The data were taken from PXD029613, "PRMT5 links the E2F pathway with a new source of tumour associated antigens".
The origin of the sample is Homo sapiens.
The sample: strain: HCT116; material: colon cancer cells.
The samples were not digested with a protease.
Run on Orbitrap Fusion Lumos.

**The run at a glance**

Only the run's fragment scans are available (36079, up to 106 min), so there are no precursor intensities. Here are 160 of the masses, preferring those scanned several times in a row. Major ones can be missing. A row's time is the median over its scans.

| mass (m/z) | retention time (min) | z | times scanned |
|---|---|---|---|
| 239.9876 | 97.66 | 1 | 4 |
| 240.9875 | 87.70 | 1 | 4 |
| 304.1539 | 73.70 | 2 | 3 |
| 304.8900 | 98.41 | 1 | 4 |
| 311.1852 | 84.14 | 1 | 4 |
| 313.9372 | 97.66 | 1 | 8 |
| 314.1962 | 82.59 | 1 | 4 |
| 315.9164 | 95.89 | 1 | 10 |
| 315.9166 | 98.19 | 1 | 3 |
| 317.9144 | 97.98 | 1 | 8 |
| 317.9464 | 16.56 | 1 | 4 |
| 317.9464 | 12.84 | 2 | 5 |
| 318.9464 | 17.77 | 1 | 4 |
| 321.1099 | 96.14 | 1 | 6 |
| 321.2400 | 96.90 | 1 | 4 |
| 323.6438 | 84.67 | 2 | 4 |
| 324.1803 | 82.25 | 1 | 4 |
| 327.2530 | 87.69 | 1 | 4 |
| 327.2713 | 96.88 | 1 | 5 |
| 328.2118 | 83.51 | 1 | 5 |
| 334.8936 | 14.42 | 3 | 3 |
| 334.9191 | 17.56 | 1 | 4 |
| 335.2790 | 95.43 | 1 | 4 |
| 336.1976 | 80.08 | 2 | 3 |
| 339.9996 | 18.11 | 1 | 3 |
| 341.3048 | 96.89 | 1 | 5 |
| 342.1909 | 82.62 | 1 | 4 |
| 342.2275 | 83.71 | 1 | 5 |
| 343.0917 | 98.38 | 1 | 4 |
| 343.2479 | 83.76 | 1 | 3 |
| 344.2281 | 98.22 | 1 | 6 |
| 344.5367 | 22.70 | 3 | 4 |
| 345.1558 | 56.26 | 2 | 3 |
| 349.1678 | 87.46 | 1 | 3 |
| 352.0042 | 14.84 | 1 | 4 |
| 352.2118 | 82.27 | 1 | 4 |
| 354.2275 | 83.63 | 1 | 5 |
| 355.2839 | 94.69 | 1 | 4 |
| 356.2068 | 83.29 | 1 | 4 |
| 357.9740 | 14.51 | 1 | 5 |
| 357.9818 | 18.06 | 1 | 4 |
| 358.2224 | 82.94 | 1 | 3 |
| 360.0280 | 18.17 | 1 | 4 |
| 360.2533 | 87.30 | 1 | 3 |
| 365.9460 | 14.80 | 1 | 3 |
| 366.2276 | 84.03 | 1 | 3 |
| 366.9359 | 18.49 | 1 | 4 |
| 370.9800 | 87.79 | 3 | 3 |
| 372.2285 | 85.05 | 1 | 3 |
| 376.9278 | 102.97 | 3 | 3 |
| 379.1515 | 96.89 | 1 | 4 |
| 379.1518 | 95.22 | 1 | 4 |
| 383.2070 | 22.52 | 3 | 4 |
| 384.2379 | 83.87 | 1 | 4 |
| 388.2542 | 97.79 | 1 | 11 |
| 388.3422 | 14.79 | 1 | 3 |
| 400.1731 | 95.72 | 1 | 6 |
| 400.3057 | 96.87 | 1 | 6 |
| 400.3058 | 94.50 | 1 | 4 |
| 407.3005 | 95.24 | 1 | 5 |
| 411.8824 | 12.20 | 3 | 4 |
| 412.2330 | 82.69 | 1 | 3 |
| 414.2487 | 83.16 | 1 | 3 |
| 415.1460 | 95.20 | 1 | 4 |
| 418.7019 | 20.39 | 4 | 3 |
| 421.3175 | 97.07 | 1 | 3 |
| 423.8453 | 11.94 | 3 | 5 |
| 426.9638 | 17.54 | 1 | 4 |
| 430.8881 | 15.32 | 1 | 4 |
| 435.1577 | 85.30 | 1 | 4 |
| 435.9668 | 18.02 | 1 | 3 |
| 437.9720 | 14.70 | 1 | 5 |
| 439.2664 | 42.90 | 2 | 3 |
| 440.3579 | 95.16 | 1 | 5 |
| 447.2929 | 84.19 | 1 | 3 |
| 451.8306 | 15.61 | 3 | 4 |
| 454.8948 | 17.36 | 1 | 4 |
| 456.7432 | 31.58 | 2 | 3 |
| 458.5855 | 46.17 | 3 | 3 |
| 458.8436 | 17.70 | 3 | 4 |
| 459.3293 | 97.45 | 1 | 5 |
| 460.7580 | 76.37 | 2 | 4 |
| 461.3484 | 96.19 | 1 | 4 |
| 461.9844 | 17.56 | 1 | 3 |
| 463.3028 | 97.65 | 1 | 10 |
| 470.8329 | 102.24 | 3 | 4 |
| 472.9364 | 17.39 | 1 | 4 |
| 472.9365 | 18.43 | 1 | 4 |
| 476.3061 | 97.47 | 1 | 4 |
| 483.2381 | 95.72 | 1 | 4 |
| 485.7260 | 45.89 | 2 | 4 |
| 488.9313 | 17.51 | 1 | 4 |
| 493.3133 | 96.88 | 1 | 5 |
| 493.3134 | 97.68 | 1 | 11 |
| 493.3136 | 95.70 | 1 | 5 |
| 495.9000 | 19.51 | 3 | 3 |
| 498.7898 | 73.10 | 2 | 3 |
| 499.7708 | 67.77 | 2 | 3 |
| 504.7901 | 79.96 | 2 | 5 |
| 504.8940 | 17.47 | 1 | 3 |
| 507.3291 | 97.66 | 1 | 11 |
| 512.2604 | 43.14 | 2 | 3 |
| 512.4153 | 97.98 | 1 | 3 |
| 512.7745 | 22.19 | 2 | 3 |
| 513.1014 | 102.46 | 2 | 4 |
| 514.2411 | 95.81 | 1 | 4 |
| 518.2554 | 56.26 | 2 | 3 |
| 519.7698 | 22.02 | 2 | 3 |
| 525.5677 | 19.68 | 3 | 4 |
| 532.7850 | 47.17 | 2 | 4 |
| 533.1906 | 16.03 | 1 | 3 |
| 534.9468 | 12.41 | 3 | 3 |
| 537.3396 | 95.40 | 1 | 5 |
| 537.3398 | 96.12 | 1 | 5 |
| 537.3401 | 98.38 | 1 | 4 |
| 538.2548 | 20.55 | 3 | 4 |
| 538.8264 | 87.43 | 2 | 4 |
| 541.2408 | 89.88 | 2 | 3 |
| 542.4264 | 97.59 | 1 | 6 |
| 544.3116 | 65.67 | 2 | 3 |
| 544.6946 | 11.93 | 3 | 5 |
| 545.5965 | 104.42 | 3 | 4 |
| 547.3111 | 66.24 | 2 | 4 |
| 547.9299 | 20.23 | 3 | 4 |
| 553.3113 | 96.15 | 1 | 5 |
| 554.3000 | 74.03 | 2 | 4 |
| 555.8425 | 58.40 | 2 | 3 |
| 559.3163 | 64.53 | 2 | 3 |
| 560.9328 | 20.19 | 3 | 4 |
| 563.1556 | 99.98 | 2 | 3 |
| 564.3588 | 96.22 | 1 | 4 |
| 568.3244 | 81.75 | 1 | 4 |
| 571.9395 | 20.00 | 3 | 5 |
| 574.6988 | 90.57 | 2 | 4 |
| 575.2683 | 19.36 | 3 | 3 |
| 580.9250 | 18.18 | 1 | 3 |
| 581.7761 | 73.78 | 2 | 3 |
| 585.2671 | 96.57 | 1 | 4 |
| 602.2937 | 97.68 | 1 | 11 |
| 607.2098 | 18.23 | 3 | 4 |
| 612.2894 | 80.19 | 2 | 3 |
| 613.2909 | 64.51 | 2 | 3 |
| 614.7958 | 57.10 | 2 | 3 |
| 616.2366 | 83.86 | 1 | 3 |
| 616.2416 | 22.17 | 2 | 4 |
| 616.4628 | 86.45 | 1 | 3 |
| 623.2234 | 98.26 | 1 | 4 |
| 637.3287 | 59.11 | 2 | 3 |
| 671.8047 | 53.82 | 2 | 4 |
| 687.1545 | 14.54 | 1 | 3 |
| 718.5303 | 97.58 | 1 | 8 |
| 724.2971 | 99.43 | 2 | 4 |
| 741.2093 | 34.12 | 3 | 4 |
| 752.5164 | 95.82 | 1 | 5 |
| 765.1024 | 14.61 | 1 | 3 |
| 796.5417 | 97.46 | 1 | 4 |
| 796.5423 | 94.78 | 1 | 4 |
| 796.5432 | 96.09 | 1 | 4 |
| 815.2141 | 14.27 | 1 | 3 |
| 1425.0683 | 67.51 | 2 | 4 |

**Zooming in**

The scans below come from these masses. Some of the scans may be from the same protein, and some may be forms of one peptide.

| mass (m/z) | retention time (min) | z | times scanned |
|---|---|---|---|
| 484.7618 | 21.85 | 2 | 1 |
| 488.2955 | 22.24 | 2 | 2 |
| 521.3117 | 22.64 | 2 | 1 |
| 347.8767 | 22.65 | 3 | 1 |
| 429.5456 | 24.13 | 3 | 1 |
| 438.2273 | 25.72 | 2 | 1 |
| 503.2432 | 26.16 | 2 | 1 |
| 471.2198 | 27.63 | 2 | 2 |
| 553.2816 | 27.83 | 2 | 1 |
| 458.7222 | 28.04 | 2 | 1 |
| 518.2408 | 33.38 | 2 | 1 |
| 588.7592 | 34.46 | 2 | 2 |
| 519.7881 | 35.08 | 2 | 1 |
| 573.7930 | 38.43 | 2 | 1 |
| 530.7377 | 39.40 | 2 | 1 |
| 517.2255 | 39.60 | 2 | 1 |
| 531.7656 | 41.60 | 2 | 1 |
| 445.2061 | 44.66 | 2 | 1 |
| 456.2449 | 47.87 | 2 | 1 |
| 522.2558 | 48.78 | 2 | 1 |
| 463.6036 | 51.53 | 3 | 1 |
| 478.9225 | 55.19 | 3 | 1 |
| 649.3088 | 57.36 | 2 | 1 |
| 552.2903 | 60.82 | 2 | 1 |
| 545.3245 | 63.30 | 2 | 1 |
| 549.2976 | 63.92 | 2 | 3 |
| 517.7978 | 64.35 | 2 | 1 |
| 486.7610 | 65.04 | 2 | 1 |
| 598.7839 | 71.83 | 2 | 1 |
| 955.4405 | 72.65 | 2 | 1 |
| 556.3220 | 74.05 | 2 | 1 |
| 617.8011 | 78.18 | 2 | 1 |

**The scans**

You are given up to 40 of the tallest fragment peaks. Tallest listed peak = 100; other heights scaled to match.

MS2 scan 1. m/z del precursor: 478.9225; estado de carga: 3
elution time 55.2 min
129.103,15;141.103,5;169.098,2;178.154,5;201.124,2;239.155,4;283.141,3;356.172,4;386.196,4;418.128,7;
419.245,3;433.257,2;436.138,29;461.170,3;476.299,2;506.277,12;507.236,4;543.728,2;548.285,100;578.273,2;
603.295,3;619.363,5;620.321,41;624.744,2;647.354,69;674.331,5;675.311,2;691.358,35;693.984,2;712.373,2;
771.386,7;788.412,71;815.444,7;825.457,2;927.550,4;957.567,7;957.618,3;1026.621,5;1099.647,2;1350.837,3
Peak identities: 419.245 is y(3) | 506.277 is y(4) | 620.321 is y(5) | 691.358 is y(6) | 788.412 is y(7) | 433.257 is b(3) | 548.285 is b(4) | 647.354 is b(5) | 815.444 is b(7) | 603.295 is y(5)-17 | 674.331 is y(6)-17 | 771.386 is y(7)-17 | 386.196 is y(7)-17(2+) | 619.363 is a(5) | 141.103 is int(PA-28) | 169.098 is int(PA) | 283.141 is int(PAN)
Putative peptide: RLYDVPANSMRL
Certainty: confident
Lower-ranked matches: none
From: Mitotic checkpoint protein BUB3 (BUB3, O43684)

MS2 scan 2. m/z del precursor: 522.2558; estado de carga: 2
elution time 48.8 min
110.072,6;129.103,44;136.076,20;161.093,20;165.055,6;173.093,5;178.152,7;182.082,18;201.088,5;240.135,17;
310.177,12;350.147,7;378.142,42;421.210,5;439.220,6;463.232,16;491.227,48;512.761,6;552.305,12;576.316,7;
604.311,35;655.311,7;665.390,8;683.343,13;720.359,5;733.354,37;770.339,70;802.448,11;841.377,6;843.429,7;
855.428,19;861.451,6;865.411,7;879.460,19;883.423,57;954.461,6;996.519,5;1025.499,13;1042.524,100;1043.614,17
Peak identities: 161.093 is y(2) | 843.429 is y(7) | 201.088 is b(2) | 655.311 is b(5) | 770.339 is b(6) | 883.423 is b(7) | 954.461 is b(8) | 865.411 is b(7)-18 | 173.093 is a(2) | 855.428 is a(7) | 421.210 is int(EKY) | 136.076 is Y immonium
Putative peptide: AEKYYDLAA
Certainty: confident
Lower-ranked matches: none
From: Protein O-mannosyl-transferase TMTC2 (TMTC2, Q8N394)

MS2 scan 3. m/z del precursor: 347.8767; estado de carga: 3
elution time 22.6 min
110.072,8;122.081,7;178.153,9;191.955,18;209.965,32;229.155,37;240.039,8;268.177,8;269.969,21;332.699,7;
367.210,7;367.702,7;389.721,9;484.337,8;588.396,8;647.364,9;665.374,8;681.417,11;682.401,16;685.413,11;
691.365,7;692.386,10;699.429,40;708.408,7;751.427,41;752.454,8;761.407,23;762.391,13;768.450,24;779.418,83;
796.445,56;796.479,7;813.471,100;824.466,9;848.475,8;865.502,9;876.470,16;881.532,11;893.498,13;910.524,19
Peak identities: 229.155 is y(2) | 484.337 is b(4) | 699.429 is b(6) | 813.471 is b(7) | 910.524 is b(8) | 268.177 is b(2)-17 | 681.417 is b(6)-18 | 682.401 is b(6)-17 | 796.445 is b(7)-17 | 893.498 is b(8)-17
Putative peptide: KRAKSQNPL
Certainty: confident
Lower-ranked matches: none
From: Probable ATP-dependent RNA helicase DDX56 (DDX56, Q9NY93)

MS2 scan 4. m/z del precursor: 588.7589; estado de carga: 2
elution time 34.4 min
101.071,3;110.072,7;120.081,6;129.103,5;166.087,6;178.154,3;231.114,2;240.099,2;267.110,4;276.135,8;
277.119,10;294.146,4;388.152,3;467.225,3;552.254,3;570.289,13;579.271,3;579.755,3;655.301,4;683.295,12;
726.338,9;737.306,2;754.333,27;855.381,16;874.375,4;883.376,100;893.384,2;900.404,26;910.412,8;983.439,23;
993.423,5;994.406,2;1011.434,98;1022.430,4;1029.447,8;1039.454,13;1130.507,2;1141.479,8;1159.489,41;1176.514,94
Peak identities: 166.087 is y(1) | 294.146 is y(2) | 910.412 is y(7) | 1039.454 is y(8) | 267.110 is b(2) | 552.254 is b(4) | 683.295 is b(5) | 754.333 is b(6) | 883.376 is b(7) | 1011.434 is b(8) | 276.135 is y(2)-18 | 277.119 is y(2)-17 | 893.384 is y(7)-17 | 1022.430 is y(8)-17 | 737.306 is b(6)-17 | 993.423 is b(8)-18 | 994.406 is b(8)-17 | 655.301 is a(5) | 726.338 is a(6) | 855.381 is a(7) | 983.439 is a(8) | 579.755 is prec-18(2+) | 1176.514 is prec | 101.071 is Q immonium | 110.072 is H immonium | 120.081 is F immonium
Putative peptide: HEREMAEQF
Certainty: confident
Lower-ranked matches: none
From: FAS-associated factor 1 (FAF1, Q9UNN5)

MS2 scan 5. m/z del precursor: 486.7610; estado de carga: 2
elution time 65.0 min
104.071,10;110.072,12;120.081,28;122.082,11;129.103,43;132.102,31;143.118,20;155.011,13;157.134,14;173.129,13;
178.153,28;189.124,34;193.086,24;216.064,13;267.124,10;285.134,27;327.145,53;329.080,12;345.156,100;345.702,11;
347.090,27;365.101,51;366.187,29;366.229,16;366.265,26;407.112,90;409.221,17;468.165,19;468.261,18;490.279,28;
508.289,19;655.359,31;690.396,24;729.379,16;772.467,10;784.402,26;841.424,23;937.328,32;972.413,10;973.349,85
Peak identities: 132.102 is y(1) | 189.124 is y(2) | 409.221 is b(4) | 508.289 is b(5) | 655.359 is b(6) | 784.402 is b(7) | 841.424 is b(8) | 490.279 is b(5)-18 | 157.134 is a(2) | 110.072 is H immonium | 120.081 is F immonium
Putative peptide: ALHSVFEGL
Certainty: confident
Lower-ranked matches: none
From: Zinc transporter ZIP1 (SLC39A1, Q9NY26)

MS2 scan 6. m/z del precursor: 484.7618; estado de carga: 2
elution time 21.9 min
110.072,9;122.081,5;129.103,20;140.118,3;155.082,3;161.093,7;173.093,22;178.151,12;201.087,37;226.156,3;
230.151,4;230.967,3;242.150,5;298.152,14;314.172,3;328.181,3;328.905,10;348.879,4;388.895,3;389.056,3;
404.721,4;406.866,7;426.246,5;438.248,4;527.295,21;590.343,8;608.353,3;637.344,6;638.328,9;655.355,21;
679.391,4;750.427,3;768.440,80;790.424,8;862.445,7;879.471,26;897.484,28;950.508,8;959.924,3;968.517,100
Peak identities: 161.093 is y(2) | 298.152 is y(3) | 426.246 is y(4) | 527.295 is y(5) | 655.355 is y(6) | 328.181 is y(6)(2+) | 768.440 is y(7) | 897.484 is y(8) | 201.087 is b(2) | 314.172 is b(3) | 404.721 is b(7)(2+) | 879.471 is b(8) | 637.344 is y(6)-18 | 638.328 is y(6)-17 | 750.427 is y(7)-18 | 790.424 is b(7)-18 | 862.445 is b(8)-17 | 173.093 is a(2) | 968.517 is prec | 230.151 is int(TK) | 242.150 is int(LQ) | 438.248 is int(TKHA) | 110.072 is H immonium
Putative peptide: AELQTKHAA
Certainty: confident
Lower-ranked matches: none
From: Pericentrin (PCNT, O95613)

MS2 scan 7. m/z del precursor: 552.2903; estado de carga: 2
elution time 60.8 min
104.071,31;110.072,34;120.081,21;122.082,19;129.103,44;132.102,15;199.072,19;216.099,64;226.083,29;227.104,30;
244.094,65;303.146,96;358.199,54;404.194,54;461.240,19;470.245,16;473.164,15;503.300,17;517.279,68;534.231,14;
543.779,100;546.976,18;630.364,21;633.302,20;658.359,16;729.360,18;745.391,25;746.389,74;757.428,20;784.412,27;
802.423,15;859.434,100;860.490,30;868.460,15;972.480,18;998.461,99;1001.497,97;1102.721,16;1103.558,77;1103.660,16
Peak identities: 132.102 is y(1) | 358.199 is y(3) | 860.490 is y(7) | 244.094 is b(2) | 633.302 is b(5) | 746.389 is b(6) | 972.480 is b(8) | 226.083 is b(2)-18 | 729.360 is b(6)-17 | 216.099 is a(2) | 543.779 is prec-17(2+) | 503.300 is int(FKNI) | 120.081 is F immonium
Putative peptide: NEFKNIPEI
Certainty: confident
Lower-ranked matches: none
From: Uncharacterized protein CXorf38 (CXorf38, Q8TB03)
Likely interfering peptide: NENDIITHF (2+, m/z 551.76): 303.146 is y(2) | 404.194 is y(3) | 473.164 is b(4) | 517.279 is y(4) | 630.364 is y(5) | 745.391 is y(6) | 859.434 is y(7)

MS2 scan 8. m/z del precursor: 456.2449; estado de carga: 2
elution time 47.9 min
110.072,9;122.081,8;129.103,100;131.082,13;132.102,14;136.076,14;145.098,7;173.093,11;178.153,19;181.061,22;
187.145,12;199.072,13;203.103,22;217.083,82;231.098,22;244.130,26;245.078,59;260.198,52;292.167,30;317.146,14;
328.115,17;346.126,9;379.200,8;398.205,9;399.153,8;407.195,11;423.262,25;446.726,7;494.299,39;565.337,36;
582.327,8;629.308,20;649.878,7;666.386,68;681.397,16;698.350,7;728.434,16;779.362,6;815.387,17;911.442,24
Peak identities: 132.102 is y(1) | 398.205 is y(3) | 582.327 is y(5) | 681.397 is y(6) | 231.098 is b(2) | 203.103 is a(2) | 110.072 is H immonium
Putative peptide: TEVLAHEI
Certainty: likely
Lower-ranked matches: none
From: E3 ubiquitin-protein ligase TRIM35 (TRIM35, Q9UPQ4), if the peptide is right

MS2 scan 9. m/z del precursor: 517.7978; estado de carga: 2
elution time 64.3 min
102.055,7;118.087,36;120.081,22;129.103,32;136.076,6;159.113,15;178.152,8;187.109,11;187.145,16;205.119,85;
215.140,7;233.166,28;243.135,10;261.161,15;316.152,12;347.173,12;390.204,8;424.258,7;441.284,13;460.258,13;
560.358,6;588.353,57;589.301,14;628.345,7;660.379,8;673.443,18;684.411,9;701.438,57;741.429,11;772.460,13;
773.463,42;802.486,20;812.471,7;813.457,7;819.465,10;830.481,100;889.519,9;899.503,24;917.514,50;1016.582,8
Peak identities: 118.087 is y(1) | 205.119 is y(2) | 441.284 is b(4) | 588.353 is b(5) | 701.438 is b(6) | 830.481 is b(7) | 917.514 is b(8) | 187.109 is y(2)-18 | 316.152 is y(3)-18 | 424.258 is b(4)-17 | 684.411 is b(6)-17 | 812.471 is b(7)-18 | 813.457 is b(7)-17 | 899.503 is b(8)-18 | 560.358 is a(5) | 673.443 is a(6) | 802.486 is a(7) | 889.519 is a(8) | 215.140 is int(LE-28) | 233.166 is int(FL-28) | 243.135 is int(LE) | 261.161 is int(FL) | 347.173 is int(AQF) | 390.204 is int(FLE) | 460.258 is int(IAQF) | 102.055 is E immonium | 120.081 is F immonium
Putative peptide: KIAQFLESV
Certainty: confident
Lower-ranked matches: none
From: Midasin (MDN1, Q9NU22)

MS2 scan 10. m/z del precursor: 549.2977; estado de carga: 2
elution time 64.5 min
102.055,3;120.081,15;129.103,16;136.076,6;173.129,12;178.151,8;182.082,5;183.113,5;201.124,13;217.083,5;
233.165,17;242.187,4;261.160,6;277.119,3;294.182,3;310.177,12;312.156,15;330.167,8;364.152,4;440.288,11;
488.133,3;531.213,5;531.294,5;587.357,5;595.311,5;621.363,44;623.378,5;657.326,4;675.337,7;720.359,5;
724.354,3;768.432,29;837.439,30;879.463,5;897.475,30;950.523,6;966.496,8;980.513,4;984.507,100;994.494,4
Peak identities: 182.082 is y(1) | 310.177 is y(2) | 621.363 is y(5) | 768.432 is y(6) | 897.475 is y(7) | 984.507 is y(8) | 201.124 is b(2) | 330.167 is b(3) | 675.337 is b(6) | 879.463 is y(7)-18 | 966.496 is y(8)-18 | 183.113 is b(2)-18 | 312.156 is b(3)-18 | 657.326 is b(6)-18 | 173.129 is a(2) | 217.083 is int(SE) | 242.187 is int(LK) | 277.119 is int(EF) | 364.152 is int(SEF) | 440.288 is int(PTLK) | 102.055 is E immonium | 120.081 is F immonium | 136.076 is Y immonium
Putative peptide: ISEFPTLKY
Certainty: confident
Lower-ranked matches: none
From: Protein disulfide-isomerase A5 (PDIA5, Q14554)
Likely interfering peptide: FLLEKGYEV (2+, m/z 549.30): 261.160 is b(2) | 595.311 is y(5) | 724.354 is y(6) | 837.439 is y(7) | 950.523 is y(8) | 980.513 is b(8)

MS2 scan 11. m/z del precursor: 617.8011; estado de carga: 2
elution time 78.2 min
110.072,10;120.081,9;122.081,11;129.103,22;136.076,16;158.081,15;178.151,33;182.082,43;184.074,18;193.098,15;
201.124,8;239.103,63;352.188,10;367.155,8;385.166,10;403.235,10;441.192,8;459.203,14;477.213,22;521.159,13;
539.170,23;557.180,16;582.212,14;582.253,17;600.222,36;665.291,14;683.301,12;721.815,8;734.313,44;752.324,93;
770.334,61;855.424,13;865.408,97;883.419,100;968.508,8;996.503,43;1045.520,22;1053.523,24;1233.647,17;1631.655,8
Peak identities: 182.082 is y(1) | 239.103 is y(2) | 352.188 is y(3) | 582.253 is b(5) | 683.301 is b(6) | 770.334 is b(7) | 883.419 is b(8) | 996.503 is b(9) | 1053.523 is b(10) | 665.291 is b(6)-18 | 752.324 is b(7)-18 | 865.408 is b(8)-18 | 855.424 is a(8) | 968.508 is a(9) | 201.124 is int(SL) | 110.072 is H immonium | 136.076 is Y immonium
Putative peptide: HSDELTSLLGY
Certainty: confident
Lower-ranked matches: none
From: DNA repair protein RAD50 (RAD50, Q92878)

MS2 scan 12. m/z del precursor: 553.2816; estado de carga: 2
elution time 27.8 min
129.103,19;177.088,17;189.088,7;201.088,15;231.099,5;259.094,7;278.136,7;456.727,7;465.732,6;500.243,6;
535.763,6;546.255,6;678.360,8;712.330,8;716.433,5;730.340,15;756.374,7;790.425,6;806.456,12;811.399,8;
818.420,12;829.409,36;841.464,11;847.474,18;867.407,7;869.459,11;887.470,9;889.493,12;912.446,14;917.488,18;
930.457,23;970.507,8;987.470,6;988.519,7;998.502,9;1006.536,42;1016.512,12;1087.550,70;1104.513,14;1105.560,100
Peak identities: 716.433 is y(6) | 847.474 is y(7) | 259.094 is b(2) | 887.470 is b(7) | 1016.512 is b(8) | 201.088 is y(2)-18 | 756.374 is b(6)-18 | 869.459 is b(7)-18 | 998.502 is b(8)-18 | 500.243 is b(8)-17(2+) | 231.099 is a(2) | 988.519 is a(8) | 1105.560 is prec
Putative peptide: EEMKKQIEA
Certainty: confident
Lower-ranked matches: none
From: Copper-transporting ATPase 1 (ATP7A, Q04656)

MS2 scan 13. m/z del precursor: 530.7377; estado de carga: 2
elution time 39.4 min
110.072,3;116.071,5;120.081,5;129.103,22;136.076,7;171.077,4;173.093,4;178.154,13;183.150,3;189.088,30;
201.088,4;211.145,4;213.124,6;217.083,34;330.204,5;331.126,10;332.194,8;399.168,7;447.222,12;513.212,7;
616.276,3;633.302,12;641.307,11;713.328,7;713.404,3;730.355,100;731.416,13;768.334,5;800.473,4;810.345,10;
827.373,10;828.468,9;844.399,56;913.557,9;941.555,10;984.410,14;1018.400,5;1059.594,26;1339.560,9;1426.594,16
Peak identities: 332.194 is y(3) | 447.222 is y(4) | 633.302 is y(5) | 730.355 is y(6) | 844.399 is y(7) | 217.083 is b(2) | 331.126 is b(3) | 616.276 is y(5)-17 | 713.328 is y(6)-17 | 827.373 is y(7)-17 | 189.088 is a(2) | 399.168 is int(PWD) | 513.212 is int(NPWD) | 641.307 is int(PWDNK)
Putative peptide: SENPWDNKA
Certainty: confident
Lower-ranked matches: none
From: E3 ubiquitin-protein ligase synoviolin (SYVN1, Q86TM6)

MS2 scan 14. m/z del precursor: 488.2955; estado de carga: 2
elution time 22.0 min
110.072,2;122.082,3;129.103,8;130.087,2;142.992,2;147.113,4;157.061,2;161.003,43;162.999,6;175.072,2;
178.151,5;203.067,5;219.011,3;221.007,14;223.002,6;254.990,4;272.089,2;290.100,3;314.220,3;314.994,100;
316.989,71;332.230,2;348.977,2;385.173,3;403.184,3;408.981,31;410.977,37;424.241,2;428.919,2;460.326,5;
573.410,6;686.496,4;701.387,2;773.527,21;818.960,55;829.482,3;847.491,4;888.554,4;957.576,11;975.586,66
Peak identities: 147.113 is y(1) | 332.230 is y(3) | 460.326 is y(4) | 573.410 is y(5) | 686.496 is y(6) | 773.527 is y(7) | 888.554 is y(8) | 203.067 is b(2) | 290.100 is b(3) | 403.184 is b(4) | 701.387 is b(7) | 829.482 is b(8) | 129.103 is y(1)-18 | 130.087 is y(1)-17 | 314.220 is y(3)-18 | 272.089 is b(3)-18 | 385.173 is b(4)-18 | 175.072 is a(2) | 975.586 is prec
Putative peptide: SDSLIKGKK
Certainty: probable
Lower-ranked matches: none
From: Prohibitin-2 (PHB2, Q99623)

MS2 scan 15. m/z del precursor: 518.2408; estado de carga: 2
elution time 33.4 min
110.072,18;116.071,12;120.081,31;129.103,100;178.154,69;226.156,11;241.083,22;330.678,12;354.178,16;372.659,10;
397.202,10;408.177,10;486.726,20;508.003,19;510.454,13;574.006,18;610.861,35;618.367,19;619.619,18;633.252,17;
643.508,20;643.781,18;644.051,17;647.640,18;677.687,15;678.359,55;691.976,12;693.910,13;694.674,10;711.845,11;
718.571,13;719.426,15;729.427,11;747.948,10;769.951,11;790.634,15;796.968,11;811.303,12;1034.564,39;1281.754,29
Peak identities: none
Putative peptide: no reliable match

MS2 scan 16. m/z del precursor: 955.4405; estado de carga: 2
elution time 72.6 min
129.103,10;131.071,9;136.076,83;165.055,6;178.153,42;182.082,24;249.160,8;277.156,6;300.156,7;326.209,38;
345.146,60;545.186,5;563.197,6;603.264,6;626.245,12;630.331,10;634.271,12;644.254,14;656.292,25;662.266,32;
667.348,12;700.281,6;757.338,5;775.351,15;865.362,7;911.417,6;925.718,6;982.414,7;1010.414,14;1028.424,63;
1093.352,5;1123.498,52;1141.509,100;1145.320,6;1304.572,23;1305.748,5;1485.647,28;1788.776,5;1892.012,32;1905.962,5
Peak identities: none
Putative peptide: no confident match

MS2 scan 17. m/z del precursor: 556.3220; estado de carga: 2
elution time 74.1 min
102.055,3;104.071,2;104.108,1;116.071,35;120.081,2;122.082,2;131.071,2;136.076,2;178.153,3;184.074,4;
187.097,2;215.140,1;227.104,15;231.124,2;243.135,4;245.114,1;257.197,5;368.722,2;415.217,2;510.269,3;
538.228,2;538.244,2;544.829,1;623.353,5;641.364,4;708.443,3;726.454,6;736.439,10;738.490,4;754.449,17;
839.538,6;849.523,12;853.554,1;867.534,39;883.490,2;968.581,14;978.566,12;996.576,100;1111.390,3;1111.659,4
Peak identities: 116.071 is y(1) | 245.114 is y(2) | 853.554 is y(7) | 641.364 is b(5) | 754.449 is b(6) | 867.534 is b(7) | 996.576 is b(8) | 227.104 is y(2)-18 | 510.269 is b(4)-18 | 623.353 is b(5)-18 | 736.439 is b(6)-18 | 368.722 is b(6)-18(2+) | 849.523 is b(7)-18 | 978.566 is b(8)-18 | 102.055 is a(1) | 726.454 is a(6) | 839.538 is a(7) | 968.581 is a(8) | 215.140 is int(EL-28) | 243.135 is int(EL)
Putative peptide: EELRLILEP
Certainty: confident
Lower-ranked matches: none
From: Midasin (MDN1, Q9NU22)

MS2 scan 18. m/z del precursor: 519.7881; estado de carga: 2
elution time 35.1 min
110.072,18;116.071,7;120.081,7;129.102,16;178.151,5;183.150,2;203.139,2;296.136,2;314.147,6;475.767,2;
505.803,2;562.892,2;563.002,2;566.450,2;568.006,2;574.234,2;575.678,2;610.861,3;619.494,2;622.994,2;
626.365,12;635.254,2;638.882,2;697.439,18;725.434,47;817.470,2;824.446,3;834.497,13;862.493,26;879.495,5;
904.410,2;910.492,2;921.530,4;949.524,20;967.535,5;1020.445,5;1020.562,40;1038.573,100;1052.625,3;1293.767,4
Peak identities: 314.147 is y(3) | 626.365 is b(5) | 725.434 is b(6) | 862.493 is b(7) | 949.524 is b(8) | 296.136 is y(3)-18 | 697.439 is a(6) | 834.497 is a(7) | 921.530 is a(8) | 1038.573 is prec | 110.072 is H immonium
Putative peptide: RELLNVHSA
Certainty: confident
Lower-ranked matches: none
From: Abnormal spindle-like microcephaly-associated protein (ASPM, Q8IZT6)

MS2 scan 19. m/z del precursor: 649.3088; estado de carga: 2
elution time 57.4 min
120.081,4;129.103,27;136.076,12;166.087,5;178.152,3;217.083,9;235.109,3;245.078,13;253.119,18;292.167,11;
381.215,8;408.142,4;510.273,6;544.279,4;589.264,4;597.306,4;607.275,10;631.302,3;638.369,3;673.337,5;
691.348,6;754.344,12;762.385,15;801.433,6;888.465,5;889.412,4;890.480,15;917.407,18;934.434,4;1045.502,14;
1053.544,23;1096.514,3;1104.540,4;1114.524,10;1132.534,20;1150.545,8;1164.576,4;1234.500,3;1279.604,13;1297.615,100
Peak identities: 166.087 is y(1) | 253.119 is y(2) | 381.215 is y(3) | 544.279 is y(4) | 691.348 is y(5) | 762.385 is y(6) | 890.480 is y(7) | 1053.544 is y(8) | 245.078 is b(2) | 408.142 is b(3) | 607.275 is b(5) | 754.344 is b(6) | 917.407 is b(7) | 1045.502 is b(8) | 1132.534 is b(9) | 235.109 is y(2)-18 | 673.337 is y(5)-18 | 1164.576 is y(9)-18 | 589.264 is b(5)-18 | 1114.524 is b(9)-18 | 217.083 is a(2) | 889.412 is a(7) | 1104.540 is a(9) | 1297.615 is prec | 292.167 is int(YK) | 510.273 is int(YKAF) | 120.081 is F immonium | 136.076 is Y immonium
Putative peptide: DEYKAFYKSF
Certainty: confident
Lower-ranked matches: none
From: Endoplasmin (HSP90B1, P14625)

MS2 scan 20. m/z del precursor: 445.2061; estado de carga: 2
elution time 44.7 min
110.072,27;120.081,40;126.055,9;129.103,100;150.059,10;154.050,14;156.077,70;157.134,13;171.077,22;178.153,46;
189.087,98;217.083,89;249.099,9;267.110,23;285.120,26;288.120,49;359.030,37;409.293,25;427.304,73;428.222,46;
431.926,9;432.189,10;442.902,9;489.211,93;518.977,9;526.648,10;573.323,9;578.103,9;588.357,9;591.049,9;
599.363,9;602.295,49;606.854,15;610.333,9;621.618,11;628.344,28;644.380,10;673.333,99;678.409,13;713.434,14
Peak identities: 156.077 is y(1) | 285.120 is y(2) | 432.189 is y(3) | 489.211 is y(4) | 602.295 is y(5) | 673.333 is y(6) | 217.083 is b(2) | 288.120 is b(3) | 267.110 is y(2)-18 | 189.087 is a(2) | 110.072 is H immonium | 120.081 is F immonium
Putative peptide: SEALGFEH
Certainty: confident
Lower-ranked matches: none
From: Probable ATP-dependent RNA helicase DDX56 (DDX56, Q9NY93)

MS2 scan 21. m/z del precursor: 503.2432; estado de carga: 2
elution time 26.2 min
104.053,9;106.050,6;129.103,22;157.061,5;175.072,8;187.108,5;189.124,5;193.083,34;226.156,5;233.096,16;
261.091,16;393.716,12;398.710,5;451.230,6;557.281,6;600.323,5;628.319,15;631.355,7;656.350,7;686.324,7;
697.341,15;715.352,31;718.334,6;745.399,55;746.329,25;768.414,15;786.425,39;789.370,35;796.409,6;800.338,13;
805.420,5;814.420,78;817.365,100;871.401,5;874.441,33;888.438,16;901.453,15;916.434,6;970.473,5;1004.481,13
Peak identities: 189.124 is y(2) | 631.355 is y(6) | 745.399 is y(7) | 874.441 is y(8) | 261.091 is b(2) | 746.329 is b(6) | 817.365 is b(7) | 916.434 is b(8) | 800.338 is b(7)-17 | 233.096 is a(2) | 718.334 is a(6) | 789.370 is a(7) | 888.438 is a(8) | 104.053 is M immonium
Putative peptide: MENSRQAVA
Certainty: confident
Lower-ranked matches: none
From: PALM2-AKAP2 fusion protein (PALM2AKAP2, Q9Y2D5)

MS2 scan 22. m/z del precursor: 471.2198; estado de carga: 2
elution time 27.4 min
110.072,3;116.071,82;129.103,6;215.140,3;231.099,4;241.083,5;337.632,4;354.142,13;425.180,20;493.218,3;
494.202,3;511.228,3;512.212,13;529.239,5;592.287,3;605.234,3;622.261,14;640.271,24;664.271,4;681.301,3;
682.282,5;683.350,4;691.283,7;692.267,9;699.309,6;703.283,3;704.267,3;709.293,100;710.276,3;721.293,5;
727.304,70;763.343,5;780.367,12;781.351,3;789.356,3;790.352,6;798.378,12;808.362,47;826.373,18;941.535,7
Peak identities: 116.071 is y(1) | 215.140 is y(2) | 354.142 is b(3) | 425.180 is b(4) | 512.212 is b(5) | 640.271 is b(6) | 727.304 is b(7) | 826.373 is b(8) | 494.202 is b(5)-18 | 622.261 is b(6)-18 | 709.293 is b(7)-18 | 710.276 is b(7)-17 | 808.362 is b(8)-18 | 699.309 is a(7) | 798.378 is a(8) | 110.072 is H immonium
Putative peptide: SEHASQSVP
Certainty: confident
Lower-ranked matches: none
From: Nucleoprotein TPR (TPR, P12270)

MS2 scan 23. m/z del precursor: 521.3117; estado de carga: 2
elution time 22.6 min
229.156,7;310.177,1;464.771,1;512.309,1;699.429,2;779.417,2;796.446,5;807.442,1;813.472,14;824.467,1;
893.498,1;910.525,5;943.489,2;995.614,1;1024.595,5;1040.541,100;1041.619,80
Same neutral mass as scan 3, in a different charge state and at about the same time. Recurring here: that scan's b(6), b(7), b(8) and y(2).
Peak identities: 229.156 is y(2) | 699.429 is b(6) | 813.472 is b(7) | 910.525 is b(8) | 796.446 is b(7)-17 | 893.498 is b(8)-17 | 512.309 is prec-18(2+) | 1041.619 is prec
Putative peptide: KRAKSQNPL
Certainty: probable
Lower-ranked matches: none
From: Probable ATP-dependent RNA helicase DDX56 (DDX56, Q9NY93)

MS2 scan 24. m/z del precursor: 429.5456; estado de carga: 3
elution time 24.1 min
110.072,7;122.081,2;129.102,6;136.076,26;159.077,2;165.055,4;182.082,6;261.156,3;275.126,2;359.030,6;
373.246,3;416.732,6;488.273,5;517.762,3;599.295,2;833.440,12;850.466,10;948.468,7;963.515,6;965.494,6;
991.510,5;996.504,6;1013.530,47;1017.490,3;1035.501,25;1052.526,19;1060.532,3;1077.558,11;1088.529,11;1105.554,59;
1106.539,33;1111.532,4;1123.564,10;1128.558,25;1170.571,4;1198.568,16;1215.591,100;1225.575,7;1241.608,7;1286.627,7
Peak identities: 182.082 is y(1) | 1013.530 is y(7) | 1128.558 is y(8) | 1215.591 is y(9) | 159.077 is b(2) | 991.510 is b(8) | 1105.554 is b(9) | 996.504 is y(7)-17 | 1111.532 is y(8)-17 | 1198.568 is y(9)-17 | 599.295 is y(9)-18(2+) | 1088.529 is b(9)-17 | 963.515 is a(8) | 1077.558 is a(9) | 1286.627 is prec | 136.076 is Y immonium
Putative peptide: ASDKRRNYNY
Certainty: confident
Lower-ranked matches: none
From: DNA repair protein RAD50 (RAD50, Q92878)

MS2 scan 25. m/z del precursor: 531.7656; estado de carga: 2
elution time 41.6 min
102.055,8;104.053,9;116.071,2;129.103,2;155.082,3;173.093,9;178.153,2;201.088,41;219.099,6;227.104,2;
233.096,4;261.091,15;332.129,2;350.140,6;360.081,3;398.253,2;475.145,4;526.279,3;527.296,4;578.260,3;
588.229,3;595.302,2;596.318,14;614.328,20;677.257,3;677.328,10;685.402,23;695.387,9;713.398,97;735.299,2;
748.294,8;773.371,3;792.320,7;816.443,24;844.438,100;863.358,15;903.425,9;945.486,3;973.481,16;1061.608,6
Peak identities: 219.099 is y(2) | 350.140 is y(3) | 398.253 is b(3) | 527.296 is b(4) | 614.328 is b(5) | 713.398 is b(6) | 844.438 is b(7) | 973.481 is b(8) | 201.088 is y(2)-18 | 332.129 is y(3)-18 | 596.318 is b(5)-18 | 695.387 is b(6)-18 | 685.402 is a(6) | 816.443 is a(7) | 945.486 is a(8) | 233.096 is int(ME-28) | 261.091 is int(ME) | 102.055 is E immonium | 104.053 is M immonium
Putative peptide: RLQESVMEA
Certainty: confident
Lower-ranked matches: none
From: Double-strand-break repair protein rad21 homolog (RAD21, O60216)

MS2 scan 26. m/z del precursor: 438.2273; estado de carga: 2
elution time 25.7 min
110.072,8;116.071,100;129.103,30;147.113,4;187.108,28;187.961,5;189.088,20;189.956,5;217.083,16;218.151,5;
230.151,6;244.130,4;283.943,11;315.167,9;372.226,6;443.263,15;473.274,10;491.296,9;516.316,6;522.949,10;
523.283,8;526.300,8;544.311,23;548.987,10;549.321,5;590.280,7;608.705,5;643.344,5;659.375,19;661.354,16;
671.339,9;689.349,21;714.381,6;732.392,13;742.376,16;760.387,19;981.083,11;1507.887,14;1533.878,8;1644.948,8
Peak identities: 116.071 is y(1) | 187.108 is y(2) | 659.375 is y(7) | 217.083 is b(2) | 590.280 is b(6) | 689.349 is b(7) | 760.387 is b(8) | 671.339 is b(7)-18 | 742.376 is b(8)-18 | 189.088 is a(2) | 661.354 is a(7) | 732.392 is a(8) | 230.151 is int(TK) | 244.130 is int(SGV) | 315.167 is int(SGVA) | 372.226 is int(KSGV)
Putative peptide: SETKSGVAP
Certainty: confident
Lower-ranked matches: none
From: Protein OS-9 (OS9, Q13438)

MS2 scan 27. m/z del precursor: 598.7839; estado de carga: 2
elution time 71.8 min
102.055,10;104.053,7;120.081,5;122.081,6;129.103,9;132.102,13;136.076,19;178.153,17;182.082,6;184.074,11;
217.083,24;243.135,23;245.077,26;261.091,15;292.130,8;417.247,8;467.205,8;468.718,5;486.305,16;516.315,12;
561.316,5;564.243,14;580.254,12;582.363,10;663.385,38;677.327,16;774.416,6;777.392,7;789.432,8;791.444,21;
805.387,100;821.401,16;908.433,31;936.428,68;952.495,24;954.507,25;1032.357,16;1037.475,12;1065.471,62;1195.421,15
Peak identities: 132.102 is y(1) | 789.432 is y(6) | 952.495 is y(7) | 245.077 is b(2) | 564.243 is b(4) | 677.327 is b(5) | 805.387 is b(6) | 936.428 is b(7) | 468.718 is b(7)(2+) | 1065.471 is b(8) | 243.135 is y(2)-18 | 217.083 is a(2) | 777.392 is a(6) | 908.433 is a(7) | 1037.475 is a(8) | 261.091 is int(ME) | 561.316 is int(YRIQ) | 102.055 is E immonium | 104.053 is M immonium | 136.076 is Y immonium
Putative peptide: DEYRIQMEL
Certainty: confident
Lower-ranked matches: none
From: Autophagy-related protein 2 homolog B (ATG2B, Q96BY7)

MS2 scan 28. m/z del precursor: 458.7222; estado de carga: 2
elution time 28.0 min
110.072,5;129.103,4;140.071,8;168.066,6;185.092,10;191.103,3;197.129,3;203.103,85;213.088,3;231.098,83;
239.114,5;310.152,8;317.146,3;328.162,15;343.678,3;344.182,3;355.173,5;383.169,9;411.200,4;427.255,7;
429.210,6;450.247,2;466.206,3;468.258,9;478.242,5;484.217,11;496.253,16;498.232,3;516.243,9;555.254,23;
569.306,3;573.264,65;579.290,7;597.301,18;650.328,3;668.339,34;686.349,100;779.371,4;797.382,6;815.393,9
Peak identities: 191.103 is y(2) | 328.162 is y(3) | 429.210 is y(4) | 516.243 is y(5) | 573.264 is y(6) | 686.349 is y(7) | 343.678 is y(7)(2+) | 815.393 is y(8) | 231.098 is b(2) | 344.182 is b(3) | 310.152 is y(3)-18 | 411.200 is y(4)-18 | 498.232 is y(5)-18 | 555.254 is y(6)-18 | 668.339 is y(7)-18 | 797.382 is y(8)-18 | 213.088 is b(2)-18 | 203.103 is a(2) | 239.114 is int(TH) | 383.169 is int(GSTH) | 110.072 is H immonium
Putative peptide: TELGSTHTA
Certainty: confident
Lower-ranked matches: none
From: Mitochondrial antiviral-signaling protein (MAVS, Q7Z434)

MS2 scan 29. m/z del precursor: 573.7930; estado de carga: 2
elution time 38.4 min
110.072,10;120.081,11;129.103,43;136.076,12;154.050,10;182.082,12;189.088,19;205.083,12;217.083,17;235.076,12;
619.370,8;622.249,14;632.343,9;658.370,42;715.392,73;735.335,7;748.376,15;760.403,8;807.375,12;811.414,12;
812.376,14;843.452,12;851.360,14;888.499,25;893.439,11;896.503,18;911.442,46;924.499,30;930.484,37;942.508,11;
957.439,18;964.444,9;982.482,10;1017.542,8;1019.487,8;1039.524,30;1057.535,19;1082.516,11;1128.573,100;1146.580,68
Peak identities: 205.083 is y(2) | 632.343 is y(5) | 760.403 is y(6) | 888.499 is y(7) | 1017.542 is y(8) | 942.508 is b(7) | 1057.535 is b(8) | 811.414 is b(6)-18 | 924.499 is b(7)-18 | 1039.524 is b(8)-18 | 1146.580 is prec
Putative peptide: EEKQKWLDA
Certainty: confident
Lower-ranked matches: none
From: Phosphatidylinositol 3,4,5-trisphosphate-dependent Rac exchanger 1 protein (PREX1, Q8TCU6)

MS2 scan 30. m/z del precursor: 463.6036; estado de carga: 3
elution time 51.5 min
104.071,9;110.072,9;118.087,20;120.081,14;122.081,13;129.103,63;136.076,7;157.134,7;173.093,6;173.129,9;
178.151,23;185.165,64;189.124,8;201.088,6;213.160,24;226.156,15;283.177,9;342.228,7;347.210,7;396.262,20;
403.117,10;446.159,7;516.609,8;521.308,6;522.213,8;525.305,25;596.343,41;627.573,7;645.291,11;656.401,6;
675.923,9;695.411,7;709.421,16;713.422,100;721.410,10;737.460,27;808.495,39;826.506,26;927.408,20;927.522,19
Peak identities: none
Putative peptide: no confident match

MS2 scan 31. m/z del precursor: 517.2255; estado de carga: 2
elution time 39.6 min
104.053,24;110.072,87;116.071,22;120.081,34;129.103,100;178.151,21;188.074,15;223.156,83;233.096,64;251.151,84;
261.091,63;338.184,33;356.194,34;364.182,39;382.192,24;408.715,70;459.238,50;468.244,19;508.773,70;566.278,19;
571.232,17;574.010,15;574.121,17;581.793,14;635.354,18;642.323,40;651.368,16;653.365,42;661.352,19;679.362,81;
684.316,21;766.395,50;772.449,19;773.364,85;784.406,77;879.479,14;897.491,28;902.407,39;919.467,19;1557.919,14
Peak identities: 642.323 is y(6) | 773.364 is y(7) | 902.407 is y(8) | 261.091 is b(2) | 233.096 is a(2) | 338.184 is int(SHL) | 104.053 is M immonium | 110.072 is H immonium
Putative peptide: MEMTNSHLA
Certainty: probable
Lower-ranked matches: none
From: Leucine-rich repeat flightless-interacting protein 2 (LRRFIP2, Q9Y608)

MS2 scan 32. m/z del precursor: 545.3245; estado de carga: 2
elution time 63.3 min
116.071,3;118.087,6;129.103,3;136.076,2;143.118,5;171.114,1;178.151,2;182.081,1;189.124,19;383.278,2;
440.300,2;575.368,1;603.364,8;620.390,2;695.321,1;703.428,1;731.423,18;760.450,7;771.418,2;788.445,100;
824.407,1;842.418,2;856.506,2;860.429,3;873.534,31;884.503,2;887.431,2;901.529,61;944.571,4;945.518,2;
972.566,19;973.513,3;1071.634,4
Peak identities: 118.087 is y(1) | 189.124 is y(2) | 383.278 is b(3) | 440.300 is b(4) | 603.364 is b(5) | 731.423 is b(6) | 788.445 is b(7) | 901.529 is b(8) | 972.566 is b(9) | 171.114 is y(2)-18 | 771.418 is b(7)-17 | 884.503 is b(8)-17 | 575.368 is a(5) | 703.428 is a(6) | 760.450 is a(7) | 873.534 is a(8) | 944.571 is a(9) | 136.076 is Y immonium
Putative peptide: RLLGYQGIAV
Certainty: confident
Lower-ranked matches: none
From: Cytoplasmic FMR1-interacting protein 1 (CYFIP1, Q7L576) (or a close relative)

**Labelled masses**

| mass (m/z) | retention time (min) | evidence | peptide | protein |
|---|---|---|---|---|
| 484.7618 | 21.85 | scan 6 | AELQTKHAA | PCNT |
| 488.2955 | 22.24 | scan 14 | SDSLIKGKK | PHB2 |
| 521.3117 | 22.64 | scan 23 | KRAKSQNPL | DDX56 |
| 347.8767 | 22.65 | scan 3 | KRAKSQNPL | DDX56 |
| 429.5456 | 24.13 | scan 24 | ASDKRRNYNY | RAD50 |
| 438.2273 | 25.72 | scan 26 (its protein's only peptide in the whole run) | SETKSGVAP | OS9 (rests on one peptide) |
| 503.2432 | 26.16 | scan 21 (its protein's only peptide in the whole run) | MENSRQAVA | PALM2AKAP2 (rests on one peptide) |
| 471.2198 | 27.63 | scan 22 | SEHASQSVP | TPR |
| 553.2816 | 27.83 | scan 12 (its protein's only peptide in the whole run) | EEMKKQIEA | ATP7A (rests on one peptide) |
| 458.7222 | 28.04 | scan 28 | TELGSTHTA | MAVS |
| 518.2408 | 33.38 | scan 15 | no label | - |
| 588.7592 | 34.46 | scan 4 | HEREMAEQF | FAF1 |
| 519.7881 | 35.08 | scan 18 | RELLNVHSA | ASPM |
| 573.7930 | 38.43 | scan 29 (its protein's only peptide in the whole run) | EEKQKWLDA | PREX1 (rests on one peptide) |
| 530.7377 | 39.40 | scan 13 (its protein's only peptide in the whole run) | SENPWDNKA | SYVN1 (rests on one peptide) |
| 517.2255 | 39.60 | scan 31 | MEMTNSHLA | LRRFIP2 |
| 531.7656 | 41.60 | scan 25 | RLQESVMEA | RAD21 |
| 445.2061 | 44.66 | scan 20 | SEALGFEH | DDX56 |
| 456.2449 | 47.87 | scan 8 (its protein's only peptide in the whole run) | TEVLAHEI (uncertain) | TRIM35, if the peptide is right (rests on one peptide) |
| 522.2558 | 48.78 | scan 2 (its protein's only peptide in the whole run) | AEKYYDLAA | TMTC2 (rests on one peptide) |
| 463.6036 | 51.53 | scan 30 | no label | - |
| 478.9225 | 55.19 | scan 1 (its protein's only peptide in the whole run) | RLYDVPANSMRL | BUB3 (rests on one peptide) |
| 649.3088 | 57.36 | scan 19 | DEYKAFYKSF | HSP90B1 |
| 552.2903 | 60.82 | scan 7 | NEFKNIPEI | CXorf38 |
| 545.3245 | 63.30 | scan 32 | RLLGYQGIAV | CYFIP1 (or a close relative) |
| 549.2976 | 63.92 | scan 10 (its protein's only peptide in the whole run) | ISEFPTLKY | PDIA5 (rests on one peptide) |
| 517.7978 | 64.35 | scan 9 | KIAQFLESV | MDN1 |
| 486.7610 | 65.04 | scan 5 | ALHSVFEGL | SLC39A1 |
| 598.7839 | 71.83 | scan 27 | DEYRIQMEL | ATG2B |
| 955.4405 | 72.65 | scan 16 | no label | - |
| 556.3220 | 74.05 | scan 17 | EELRLILEP | MDN1 |
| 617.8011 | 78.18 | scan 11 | HSDELTSLLGY | RAD50 |

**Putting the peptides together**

- Scans 3, 20 and 23: 2 peptides of Probable ATP-dependent RNA helicase DDX56 (DDX56, Q9NY93). These scans cover residues 4-11 and 522-530 of its 547 residues.
- Scans 9 and 17: 2 peptides of Midasin (MDN1, Q9NU22). These scans cover residues 5329-5337 and 5462-5470 of its 5596 residues.
- Scans 11 and 24: 2 peptides of DNA repair protein RAD50 (RAD50, Q92878). These scans cover residues 559-569 and 1175-1184 of its 1312 residues.